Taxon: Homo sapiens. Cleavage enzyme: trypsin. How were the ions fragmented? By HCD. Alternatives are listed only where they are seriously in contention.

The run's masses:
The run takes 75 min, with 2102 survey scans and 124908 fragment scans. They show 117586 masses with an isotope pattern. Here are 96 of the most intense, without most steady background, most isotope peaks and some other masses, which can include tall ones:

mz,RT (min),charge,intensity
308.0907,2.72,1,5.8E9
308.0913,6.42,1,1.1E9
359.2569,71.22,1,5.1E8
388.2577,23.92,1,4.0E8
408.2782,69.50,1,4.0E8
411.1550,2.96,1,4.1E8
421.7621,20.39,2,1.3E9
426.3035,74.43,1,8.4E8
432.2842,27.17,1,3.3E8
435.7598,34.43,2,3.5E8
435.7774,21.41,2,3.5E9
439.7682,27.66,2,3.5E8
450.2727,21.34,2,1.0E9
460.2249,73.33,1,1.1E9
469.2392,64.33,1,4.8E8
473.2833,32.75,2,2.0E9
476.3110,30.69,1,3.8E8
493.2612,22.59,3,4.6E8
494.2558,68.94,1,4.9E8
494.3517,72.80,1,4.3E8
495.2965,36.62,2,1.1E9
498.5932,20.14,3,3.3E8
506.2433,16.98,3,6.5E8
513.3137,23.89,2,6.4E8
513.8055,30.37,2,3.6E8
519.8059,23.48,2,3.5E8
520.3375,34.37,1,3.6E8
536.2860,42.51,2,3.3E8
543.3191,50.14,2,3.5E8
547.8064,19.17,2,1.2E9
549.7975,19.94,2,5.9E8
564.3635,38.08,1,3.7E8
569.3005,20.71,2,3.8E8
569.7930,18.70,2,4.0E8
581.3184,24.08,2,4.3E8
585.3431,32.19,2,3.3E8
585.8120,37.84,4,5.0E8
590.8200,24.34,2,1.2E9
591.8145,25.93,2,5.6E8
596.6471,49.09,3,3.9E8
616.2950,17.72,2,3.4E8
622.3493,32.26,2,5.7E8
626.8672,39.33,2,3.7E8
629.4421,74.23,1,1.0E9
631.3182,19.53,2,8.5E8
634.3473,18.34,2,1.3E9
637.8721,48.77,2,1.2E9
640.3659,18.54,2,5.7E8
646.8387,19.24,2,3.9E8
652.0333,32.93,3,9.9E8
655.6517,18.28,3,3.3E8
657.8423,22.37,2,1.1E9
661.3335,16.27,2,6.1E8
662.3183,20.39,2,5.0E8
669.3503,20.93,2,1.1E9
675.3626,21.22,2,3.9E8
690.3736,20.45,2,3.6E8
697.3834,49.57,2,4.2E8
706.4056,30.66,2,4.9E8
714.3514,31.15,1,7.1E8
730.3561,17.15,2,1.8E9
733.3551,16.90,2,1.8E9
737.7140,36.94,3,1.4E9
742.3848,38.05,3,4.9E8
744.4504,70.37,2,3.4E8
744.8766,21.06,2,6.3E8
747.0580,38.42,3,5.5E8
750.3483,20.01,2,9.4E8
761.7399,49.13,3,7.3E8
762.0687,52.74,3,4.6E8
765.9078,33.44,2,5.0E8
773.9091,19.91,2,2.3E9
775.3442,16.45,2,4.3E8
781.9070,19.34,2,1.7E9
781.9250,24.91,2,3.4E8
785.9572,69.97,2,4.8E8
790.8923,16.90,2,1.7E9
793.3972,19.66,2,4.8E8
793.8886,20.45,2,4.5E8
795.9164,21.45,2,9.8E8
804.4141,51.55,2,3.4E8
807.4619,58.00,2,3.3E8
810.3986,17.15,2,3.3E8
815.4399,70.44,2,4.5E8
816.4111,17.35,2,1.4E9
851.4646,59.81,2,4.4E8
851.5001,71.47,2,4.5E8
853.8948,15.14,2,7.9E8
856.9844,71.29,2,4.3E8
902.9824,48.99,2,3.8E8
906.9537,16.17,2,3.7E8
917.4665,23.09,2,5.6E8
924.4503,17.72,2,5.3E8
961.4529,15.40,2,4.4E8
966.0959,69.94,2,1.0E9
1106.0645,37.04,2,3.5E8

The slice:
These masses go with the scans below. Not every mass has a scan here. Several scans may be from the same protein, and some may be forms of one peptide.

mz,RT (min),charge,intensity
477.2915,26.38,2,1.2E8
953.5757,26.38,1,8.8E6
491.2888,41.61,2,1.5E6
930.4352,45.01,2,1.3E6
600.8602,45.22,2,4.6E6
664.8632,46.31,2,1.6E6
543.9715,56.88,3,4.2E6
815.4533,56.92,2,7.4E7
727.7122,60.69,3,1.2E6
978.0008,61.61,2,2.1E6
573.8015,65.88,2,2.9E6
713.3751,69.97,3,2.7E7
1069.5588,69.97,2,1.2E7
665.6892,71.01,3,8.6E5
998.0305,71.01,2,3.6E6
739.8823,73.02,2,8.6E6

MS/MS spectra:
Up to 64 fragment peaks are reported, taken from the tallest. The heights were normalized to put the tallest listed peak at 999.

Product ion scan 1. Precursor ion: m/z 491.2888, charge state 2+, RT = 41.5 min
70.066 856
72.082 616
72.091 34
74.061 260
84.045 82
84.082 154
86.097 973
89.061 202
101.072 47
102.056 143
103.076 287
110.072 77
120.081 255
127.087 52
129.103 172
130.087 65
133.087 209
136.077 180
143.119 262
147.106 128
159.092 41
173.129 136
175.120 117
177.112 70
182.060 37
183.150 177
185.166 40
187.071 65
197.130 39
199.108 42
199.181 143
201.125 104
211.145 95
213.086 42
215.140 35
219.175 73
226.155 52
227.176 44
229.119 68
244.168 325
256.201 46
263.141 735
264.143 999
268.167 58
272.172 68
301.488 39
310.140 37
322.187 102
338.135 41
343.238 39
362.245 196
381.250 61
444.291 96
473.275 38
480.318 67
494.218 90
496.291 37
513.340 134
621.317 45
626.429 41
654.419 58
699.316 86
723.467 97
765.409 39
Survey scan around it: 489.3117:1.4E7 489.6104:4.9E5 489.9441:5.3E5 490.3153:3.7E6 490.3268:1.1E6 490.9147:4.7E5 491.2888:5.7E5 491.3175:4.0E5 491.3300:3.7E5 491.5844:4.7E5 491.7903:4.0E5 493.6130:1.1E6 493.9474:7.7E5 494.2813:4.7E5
Suggested sequence: [+27.9949]-ETPIGLVPK [70%]
Fragment assignments: {"70.066": "imm P", "72.082": "imm V", "74.061": "imm T", "84.045": "imm E-H2O", "84.082": "imm K-NH3", "86.097": "imm L/I", "102.056": "imm E", "129.103": "y1-H2O", "130.087": "y1-NH3", "226.155": "y2-H2O", "244.168": "y2", "268.167": "internal PIG", "338.135": "b3-H2O", "343.238": "y3", "362.245": "y7++", "381.250": "internal PIGL", "513.340": "y5", "626.429": "y6"}

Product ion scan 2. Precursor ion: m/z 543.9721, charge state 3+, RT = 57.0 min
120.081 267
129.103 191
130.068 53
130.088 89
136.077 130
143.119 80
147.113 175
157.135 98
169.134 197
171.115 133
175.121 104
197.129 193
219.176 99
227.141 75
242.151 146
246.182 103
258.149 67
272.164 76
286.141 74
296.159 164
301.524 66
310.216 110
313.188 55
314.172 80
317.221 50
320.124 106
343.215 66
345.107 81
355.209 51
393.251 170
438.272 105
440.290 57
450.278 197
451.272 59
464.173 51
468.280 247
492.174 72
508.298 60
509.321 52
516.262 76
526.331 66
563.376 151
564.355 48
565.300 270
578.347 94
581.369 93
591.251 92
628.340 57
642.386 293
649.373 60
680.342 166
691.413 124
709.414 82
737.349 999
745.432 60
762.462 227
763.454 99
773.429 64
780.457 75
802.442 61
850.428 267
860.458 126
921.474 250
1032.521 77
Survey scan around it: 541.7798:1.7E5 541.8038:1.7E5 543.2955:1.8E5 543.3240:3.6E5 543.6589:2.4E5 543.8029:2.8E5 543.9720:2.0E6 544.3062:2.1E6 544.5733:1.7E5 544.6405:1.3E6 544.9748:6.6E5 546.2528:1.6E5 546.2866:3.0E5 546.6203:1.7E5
Suggested sequence: LGTPVLQALGDGDFVK [99%]
Fragment assignments: {"120.081": "imm F", "129.103": "y1-H2O", "130.088": "y1-NH3", "143.119": "a2", "147.113": "y1", "171.115": "b2", "197.129": "y3++", "242.151": "internal LQ", "246.182": "y2", "272.164": "b3", "286.141": "internal LGD", "313.188": "internal LQA", "320.124": "internal GDF", "345.107": "internal GDGD", "393.251": "y3", "438.272": "internal PVLQ", "440.290": "a5", "450.278": "b5-H2O", "468.280": "b5", "516.262": "y10-H2O++", "565.300": "y5", "581.369": "b6", "691.413": "b7-H2O", "709.414": "b7", "737.349": "y7", "762.462": "b8-H2O", "780.457": "b8", "850.428": "y8", "921.474": "y9"}

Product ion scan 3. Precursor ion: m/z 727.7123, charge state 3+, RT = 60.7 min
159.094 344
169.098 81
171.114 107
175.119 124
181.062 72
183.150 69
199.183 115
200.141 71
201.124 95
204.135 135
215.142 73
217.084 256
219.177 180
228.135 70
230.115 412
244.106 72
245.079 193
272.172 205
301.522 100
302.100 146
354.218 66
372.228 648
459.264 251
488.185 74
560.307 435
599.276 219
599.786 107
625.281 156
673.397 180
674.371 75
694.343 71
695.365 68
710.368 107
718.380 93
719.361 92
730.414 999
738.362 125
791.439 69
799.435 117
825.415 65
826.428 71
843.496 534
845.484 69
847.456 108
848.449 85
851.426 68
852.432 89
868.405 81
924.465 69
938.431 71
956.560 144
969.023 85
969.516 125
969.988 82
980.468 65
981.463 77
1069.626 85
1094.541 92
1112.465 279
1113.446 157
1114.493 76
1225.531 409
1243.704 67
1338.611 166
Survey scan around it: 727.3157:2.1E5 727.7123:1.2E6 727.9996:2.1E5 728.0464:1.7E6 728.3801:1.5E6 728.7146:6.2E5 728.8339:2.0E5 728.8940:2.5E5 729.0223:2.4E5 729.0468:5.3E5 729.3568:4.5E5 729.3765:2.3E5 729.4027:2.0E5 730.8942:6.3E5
Suggested sequence: not identified

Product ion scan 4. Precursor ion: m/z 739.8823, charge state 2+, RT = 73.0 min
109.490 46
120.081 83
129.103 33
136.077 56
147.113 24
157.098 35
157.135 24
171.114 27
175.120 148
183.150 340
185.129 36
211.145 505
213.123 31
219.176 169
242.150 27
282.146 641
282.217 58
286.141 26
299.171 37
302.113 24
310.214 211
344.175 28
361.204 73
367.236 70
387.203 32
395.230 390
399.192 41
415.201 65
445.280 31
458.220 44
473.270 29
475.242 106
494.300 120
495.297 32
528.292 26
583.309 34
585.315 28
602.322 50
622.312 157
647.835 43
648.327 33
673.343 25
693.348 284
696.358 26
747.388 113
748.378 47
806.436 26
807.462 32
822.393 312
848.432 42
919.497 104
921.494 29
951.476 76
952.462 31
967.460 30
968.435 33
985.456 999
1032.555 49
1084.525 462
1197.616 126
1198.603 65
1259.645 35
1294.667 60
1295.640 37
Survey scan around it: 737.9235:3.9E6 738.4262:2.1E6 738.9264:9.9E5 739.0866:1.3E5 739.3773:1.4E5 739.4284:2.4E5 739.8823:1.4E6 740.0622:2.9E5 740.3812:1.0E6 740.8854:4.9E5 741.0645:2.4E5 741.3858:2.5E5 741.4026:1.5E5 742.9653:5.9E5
Suggested sequence: [+27.9949]-GVPLVYEAFNWR [90%]
Fragment assignments: {"120.081": "imm F", "136.077": "imm Y", "157.098": "a2", "175.120": "y1", "183.150": "internal PL-CO", "211.145": "internal PL", "282.146": "b3", "310.214": "internal VPL", "344.175": "y2-NH3", "361.204": "y2", "367.236": "a4", "395.230": "b4", "458.220": "y3-NH3", "475.242": "y3", "494.300": "b5", "602.322": "internal PLVYE", "622.312": "y4", "647.835": "y10++", "693.348": "y5", "822.393": "y6", "968.435": "y7-NH3", "985.456": "y7", "1084.525": "y8", "1197.616": "y9", "1294.667": "y10"}

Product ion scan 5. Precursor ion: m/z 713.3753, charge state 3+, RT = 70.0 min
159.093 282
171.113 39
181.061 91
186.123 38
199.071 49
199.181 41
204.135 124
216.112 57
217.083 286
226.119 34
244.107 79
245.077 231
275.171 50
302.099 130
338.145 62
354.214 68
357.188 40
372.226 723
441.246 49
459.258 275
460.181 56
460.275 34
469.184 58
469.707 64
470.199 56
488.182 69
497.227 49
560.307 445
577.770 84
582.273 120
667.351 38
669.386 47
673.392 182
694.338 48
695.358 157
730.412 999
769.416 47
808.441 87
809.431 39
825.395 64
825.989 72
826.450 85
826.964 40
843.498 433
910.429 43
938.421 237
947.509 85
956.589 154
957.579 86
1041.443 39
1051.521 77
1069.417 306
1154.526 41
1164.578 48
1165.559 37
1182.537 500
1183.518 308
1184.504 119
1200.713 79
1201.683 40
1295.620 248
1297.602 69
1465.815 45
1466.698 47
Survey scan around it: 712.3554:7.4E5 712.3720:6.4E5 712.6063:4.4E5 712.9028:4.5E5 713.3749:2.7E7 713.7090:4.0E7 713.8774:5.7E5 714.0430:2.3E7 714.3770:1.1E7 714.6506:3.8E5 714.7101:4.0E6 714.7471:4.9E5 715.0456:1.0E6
Suggested sequence: DEGWLAEHMLILGITSPAGK [99%]
Fragment assignments: {"159.093": "imm W", "171.113": "internal LG", "186.123": "y2-H2O", "204.135": "y2", "216.112": "internal GW-CO", "217.083": "a2", "226.119": "internal PAG", "244.107": "internal GW", "245.077": "b2", "275.171": "y3", "302.099": "b3", "338.145": "internal AEH", "354.214": "y4-H2O", "372.226": "y4", "441.246": "y5-H2O", "459.258": "y5", "460.181": "a4", "469.707": "b8++", "488.182": "b4", "560.307": "y6", "669.386": "y13++", "673.392": "y7", "730.412": "y8", "843.498": "y9", "947.509": "y18++", "956.589": "y10", "1182.537": "b10", "1200.713": "y12", "1295.620": "b11"}

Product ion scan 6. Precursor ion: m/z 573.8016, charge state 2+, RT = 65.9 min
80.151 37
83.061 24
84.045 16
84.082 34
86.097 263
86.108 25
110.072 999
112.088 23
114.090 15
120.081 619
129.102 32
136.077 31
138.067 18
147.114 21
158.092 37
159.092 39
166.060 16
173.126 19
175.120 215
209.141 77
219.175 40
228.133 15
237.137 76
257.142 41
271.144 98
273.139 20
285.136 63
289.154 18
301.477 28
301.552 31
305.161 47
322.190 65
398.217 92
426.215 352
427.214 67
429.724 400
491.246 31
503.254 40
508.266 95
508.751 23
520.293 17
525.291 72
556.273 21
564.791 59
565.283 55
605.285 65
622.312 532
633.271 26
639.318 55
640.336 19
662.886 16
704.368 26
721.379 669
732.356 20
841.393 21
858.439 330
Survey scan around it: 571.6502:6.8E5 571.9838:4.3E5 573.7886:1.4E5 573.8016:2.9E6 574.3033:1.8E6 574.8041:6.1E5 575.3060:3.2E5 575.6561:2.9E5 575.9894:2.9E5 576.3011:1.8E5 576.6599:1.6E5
Suggested sequence: [+27.9949]-IFHVNWFR [90%]
Fragment assignments: {"86.097": "imm L/I", "110.072": "imm H", "112.088": "imm R-NH3", "114.090": "a1", "120.081": "imm F", "158.092": "y1-NH3", "159.092": "imm W", "175.120": "y1", "209.141": "internal HV-CO", "237.137": "internal HV", "257.142": "internal FH-CO", "271.144": "b2-H2O", "285.136": "internal FH", "289.154": "b2", "305.161": "y2-NH3", "322.190": "y2", "398.217": "a3", "426.215": "b3", "429.724": "y6++", "491.246": "y3-NH3", "503.254": "y7++", "508.266": "y3", "525.291": "b4", "564.791": "precursor-H2O++", "565.283": "precursor-NH3++", "605.285": "y4-NH3", "622.312": "y4", "639.318": "b5", "721.379": "y5", "858.439": "y6"}

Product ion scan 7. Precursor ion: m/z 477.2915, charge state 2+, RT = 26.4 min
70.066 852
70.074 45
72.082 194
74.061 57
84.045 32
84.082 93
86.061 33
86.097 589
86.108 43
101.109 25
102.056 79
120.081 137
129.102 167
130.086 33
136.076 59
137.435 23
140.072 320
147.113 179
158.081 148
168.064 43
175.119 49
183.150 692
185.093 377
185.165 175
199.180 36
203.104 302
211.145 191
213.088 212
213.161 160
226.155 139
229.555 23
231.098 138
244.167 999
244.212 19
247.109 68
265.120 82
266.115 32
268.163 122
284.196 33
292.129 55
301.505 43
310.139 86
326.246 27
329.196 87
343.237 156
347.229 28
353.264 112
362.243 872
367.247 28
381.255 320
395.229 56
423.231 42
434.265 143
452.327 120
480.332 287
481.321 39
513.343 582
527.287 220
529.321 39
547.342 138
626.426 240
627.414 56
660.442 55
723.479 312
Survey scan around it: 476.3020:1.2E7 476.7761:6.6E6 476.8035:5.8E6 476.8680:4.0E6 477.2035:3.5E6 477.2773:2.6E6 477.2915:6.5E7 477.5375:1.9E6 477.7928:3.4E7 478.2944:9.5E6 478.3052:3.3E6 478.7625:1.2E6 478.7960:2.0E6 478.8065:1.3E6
Suggested sequence: ETPIGLVPK [99%]
Fragment assignments: {"70.066": "imm P", "72.082": "imm V", "74.061": "imm T", "84.045": "imm E-H2O", "84.082": "imm K-NH3", "86.097": "imm L/I", "101.109": "imm K", "102.056": "a1", "129.102": "y1-H2O", "130.086": "y1-NH3", "147.113": "y1", "183.150": "internal PI-CO", "185.165": "internal LV-CO", "203.104": "a2", "211.145": "internal PI", "213.088": "b2-H2O", "213.161": "internal LV", "226.155": "y2-H2O", "231.098": "b2", "244.167": "y2", "284.196": "internal IGL", "310.139": "b3-H2O", "343.237": "y3", "362.243": "y7++", "423.231": "b4-H2O", "513.343": "y5", "626.426": "y6", "723.479": "y7"}

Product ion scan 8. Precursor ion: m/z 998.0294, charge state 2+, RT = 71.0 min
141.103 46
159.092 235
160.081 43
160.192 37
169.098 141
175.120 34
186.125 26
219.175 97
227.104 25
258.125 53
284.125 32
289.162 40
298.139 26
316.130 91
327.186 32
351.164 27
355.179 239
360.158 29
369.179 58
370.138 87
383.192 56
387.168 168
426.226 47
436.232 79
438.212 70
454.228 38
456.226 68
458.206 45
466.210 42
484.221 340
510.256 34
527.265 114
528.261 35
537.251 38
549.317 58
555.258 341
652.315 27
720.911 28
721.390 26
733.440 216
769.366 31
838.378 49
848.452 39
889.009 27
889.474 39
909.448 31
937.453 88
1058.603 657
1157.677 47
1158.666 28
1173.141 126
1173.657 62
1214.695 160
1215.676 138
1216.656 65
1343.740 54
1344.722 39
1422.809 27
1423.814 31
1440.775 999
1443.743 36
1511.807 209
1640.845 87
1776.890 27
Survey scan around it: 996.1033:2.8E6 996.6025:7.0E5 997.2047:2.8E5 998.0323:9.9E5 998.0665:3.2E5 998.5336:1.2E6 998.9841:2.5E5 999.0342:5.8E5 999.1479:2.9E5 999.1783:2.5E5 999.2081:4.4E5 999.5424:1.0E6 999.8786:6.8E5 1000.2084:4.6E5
Suggested sequence: PAWEAPEGVPIDAIIFGGR [99%]
Fragment assignments: {"141.103": "a2", "159.092": "imm W", "169.098": "b2", "175.120": "y1", "227.104": "internal PE", "258.125": "internal AW", "284.125": "internal PEG", "289.162": "y3", "298.139": "internal EAP", "316.130": "internal WE", "327.186": "a3", "355.179": "b3", "383.192": "internal PEGV", "387.168": "internal AWE", "436.232": "y4", "456.226": "a4", "458.206": "internal AWEA", "466.210": "b4-H2O", "484.221": "b4", "527.265": "a5", "537.251": "b5-H2O", "549.317": "y5", "555.258": "b5", "652.315": "b6", "733.440": "y7", "838.378": "b8", "909.448": "a9", "937.453": "b9", "1058.603": "y10", "1157.677": "y11", "1214.695": "y12", "1343.740": "y13", "1440.775": "y14"}

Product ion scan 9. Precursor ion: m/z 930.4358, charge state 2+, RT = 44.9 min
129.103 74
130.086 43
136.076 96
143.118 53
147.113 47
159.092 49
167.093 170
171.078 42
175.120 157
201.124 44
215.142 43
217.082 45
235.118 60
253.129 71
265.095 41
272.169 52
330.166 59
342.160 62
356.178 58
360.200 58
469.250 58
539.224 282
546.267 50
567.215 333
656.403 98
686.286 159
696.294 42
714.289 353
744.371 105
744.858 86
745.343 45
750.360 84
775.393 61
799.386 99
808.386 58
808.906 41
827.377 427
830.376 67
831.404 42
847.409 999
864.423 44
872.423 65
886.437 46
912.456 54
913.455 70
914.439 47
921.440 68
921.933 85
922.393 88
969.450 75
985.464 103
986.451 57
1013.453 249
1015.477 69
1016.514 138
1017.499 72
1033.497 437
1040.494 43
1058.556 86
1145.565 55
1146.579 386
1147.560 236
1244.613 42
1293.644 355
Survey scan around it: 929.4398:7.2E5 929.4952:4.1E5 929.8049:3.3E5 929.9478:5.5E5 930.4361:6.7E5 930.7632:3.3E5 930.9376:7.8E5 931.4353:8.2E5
Suggested sequence: DEAGH[+57.0215]FLWPGFGENAR [65%]
Fragment assignments: {"159.092": "imm W", "175.120": "y1", "217.082": "a2", "342.160": "internal H[+57.0215]F", "360.200": "y3", "539.224": "a5", "546.267": "y5", "567.215": "b5", "714.289": "b6", "744.371": "y12++", "750.360": "y7", "799.386": "y14-H2O++", "808.386": "y14++", "827.377": "b7", "830.376": "y8-NH3", "847.409": "y8", "921.440": "precursor-H2O++", "921.933": "precursor-NH3++", "985.464": "a8", "1013.453": "b8", "1015.477": "y9-H2O", "1033.497": "y9", "1146.579": "y10", "1293.644": "y11"}

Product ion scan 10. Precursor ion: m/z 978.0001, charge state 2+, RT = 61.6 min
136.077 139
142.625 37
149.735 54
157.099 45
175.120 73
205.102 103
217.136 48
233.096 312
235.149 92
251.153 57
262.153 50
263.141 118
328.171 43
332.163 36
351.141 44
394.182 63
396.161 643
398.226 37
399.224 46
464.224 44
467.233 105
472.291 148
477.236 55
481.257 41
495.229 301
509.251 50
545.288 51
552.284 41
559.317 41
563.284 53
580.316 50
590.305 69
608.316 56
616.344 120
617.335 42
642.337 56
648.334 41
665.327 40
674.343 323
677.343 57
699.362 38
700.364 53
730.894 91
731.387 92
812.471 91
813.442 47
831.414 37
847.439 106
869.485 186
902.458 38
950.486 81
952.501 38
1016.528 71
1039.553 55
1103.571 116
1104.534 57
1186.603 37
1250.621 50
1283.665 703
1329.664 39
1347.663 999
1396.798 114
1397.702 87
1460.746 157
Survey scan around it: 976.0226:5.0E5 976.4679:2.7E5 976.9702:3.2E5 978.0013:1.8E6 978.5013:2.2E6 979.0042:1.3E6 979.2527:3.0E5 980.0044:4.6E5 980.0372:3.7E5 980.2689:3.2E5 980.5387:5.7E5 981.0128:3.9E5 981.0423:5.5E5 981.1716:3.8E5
Suggested sequence: TMYVLPFSM[+15.9949]GPVGSPLSR [99%]
Fragment assignments: {"136.077": "imm Y", "157.099": "internal VG", "175.120": "y1", "205.102": "a2", "233.096": "b2", "262.153": "y2", "263.141": "internal YV", "332.163": "internal PFS", "394.182": "internal MYV", "396.161": "b3", "467.233": "a4", "472.291": "y4", "495.229": "b4", "552.284": "y11++", "559.317": "y5", "580.316": "a5", "590.305": "b5-H2O", "608.316": "b5", "616.344": "y6", "665.327": "y13-H2O++", "674.343": "y13++", "730.894": "y14++", "812.471": "y8", "869.485": "y9", "1016.528": "y10", "1039.553": "y11-CH4SO", "1103.571": "y11", "1250.621": "y12", "1329.664": "y13-H2O", "1347.663": "y13", "1460.746": "y14"}

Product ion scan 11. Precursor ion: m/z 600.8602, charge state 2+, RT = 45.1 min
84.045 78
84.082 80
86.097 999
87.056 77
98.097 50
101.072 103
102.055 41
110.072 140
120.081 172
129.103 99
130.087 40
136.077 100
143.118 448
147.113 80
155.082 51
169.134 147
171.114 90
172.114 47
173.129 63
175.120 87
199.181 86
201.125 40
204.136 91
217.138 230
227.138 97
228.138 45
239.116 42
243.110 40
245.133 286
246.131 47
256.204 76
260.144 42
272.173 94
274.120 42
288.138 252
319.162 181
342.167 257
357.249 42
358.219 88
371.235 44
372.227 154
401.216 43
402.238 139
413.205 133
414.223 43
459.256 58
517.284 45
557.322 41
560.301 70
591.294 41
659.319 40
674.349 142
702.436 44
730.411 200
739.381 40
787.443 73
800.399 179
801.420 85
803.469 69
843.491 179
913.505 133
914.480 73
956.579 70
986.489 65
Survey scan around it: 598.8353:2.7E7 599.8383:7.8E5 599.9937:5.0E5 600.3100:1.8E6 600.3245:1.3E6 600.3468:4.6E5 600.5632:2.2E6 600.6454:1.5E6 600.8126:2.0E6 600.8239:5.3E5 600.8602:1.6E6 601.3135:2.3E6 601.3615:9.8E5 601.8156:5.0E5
Against scan 5, this peptide measures about 937.40 Da lighter. Shared peaks include that scan's y2, y4, y5, y6, y8, y9 and y10. Moved by the same mass: scan 5's b10 to 245.133 (b2 here), b11 to 358.219 (b3 here).
Suggested sequence: MLILGITSPAGK [99%]
Fragment assignments: {"84.082": "imm K-NH3", "86.097": "imm L/I", "129.103": "y1-H2O", "130.087": "y1-NH3", "147.113": "y1", "204.136": "y2", "217.138": "a2", "245.133": "b2", "358.219": "b3", "372.227": "y4", "459.256": "y5", "560.301": "y6", "730.411": "y8", "843.491": "y9", "956.579": "y10"}

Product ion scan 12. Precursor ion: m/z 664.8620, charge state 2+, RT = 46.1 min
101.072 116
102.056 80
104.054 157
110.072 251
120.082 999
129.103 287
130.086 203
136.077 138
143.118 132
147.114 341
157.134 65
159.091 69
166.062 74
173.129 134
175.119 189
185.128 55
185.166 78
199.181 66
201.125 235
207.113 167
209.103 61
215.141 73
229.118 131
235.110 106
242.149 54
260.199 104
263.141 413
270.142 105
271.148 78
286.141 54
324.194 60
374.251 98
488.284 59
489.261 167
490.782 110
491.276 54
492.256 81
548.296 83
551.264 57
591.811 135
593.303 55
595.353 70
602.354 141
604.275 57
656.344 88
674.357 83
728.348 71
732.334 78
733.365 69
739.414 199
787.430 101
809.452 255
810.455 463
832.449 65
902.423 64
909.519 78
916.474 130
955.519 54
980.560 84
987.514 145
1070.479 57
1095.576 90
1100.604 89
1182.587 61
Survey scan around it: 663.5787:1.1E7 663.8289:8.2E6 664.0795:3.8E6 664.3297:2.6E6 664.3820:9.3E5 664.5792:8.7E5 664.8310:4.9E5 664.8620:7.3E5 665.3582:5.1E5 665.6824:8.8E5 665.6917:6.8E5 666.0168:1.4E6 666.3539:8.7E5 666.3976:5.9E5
Suggested sequence: EVLAELE[+57.0215]ALER [70%]
Fragment assignments: {"102.056": "a1", "175.119": "y1", "201.125": "a2", "229.118": "b2", "324.194": "b3-H2O", "488.284": "y4", "656.344": "precursor-NH3++", "674.357": "y5", "787.430": "y6", "916.474": "y7", "987.514": "y8", "1100.604": "y9"}

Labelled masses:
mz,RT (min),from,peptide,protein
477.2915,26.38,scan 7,ETPIGLVPK,PCK2
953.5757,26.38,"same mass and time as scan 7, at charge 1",ETPIGLVPK,PCK2
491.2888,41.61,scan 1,[+27.9949]-ETPIGLVPK (uncertain),"PCK2, if the peptide is right"
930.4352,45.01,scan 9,DEAGH[+57.0215]FLWPGFGENAR (uncertain),"PCK2, if the peptide is right"
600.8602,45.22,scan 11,MLILGITSPAGK,PCK2
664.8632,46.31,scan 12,EVLAELE[+57.0215]ALER (uncertain),"PCK2, if the peptide is right"
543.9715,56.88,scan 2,LGTPVLQALGDGDFVK,PCK2
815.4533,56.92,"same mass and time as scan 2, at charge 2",LGTPVLQALGDGDFVK,PCK2
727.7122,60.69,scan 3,not assigned,-
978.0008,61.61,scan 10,TMYVLPFSM[+15.9949]GPVGSPLSR,PCK2
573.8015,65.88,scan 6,[+27.9949]-IFHVNWFR,PCK2 (or a close relative)
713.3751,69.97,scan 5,DEGWLAEHMLILGITSPAGK,PCK2
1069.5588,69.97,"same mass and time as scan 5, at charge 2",DEGWLAEHMLILGITSPAGK,PCK2
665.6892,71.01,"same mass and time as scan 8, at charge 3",PAWEAPEGVPIDAIIFGGR,PCK2
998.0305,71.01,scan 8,PAWEAPEGVPIDAIIFGGR,PCK2
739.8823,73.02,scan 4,[+27.9949]-GVPLVYEAFNWR,PCK2

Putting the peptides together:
- Scans 2, 4, 5, 6, 7, 8, 10 and 11: 8 peptides of Phosphoenolpyruvate carboxykinase [GTP], mitochondrial (PCK2, Q16822). These scans cover residues 156-173, 194-209, 275-294, 436-454, 458-469, 529-536 and 570-578 of its 640 residues. 1 of the peptides could also come from a close relative. Scans 1, 9 and 12 may belong here too.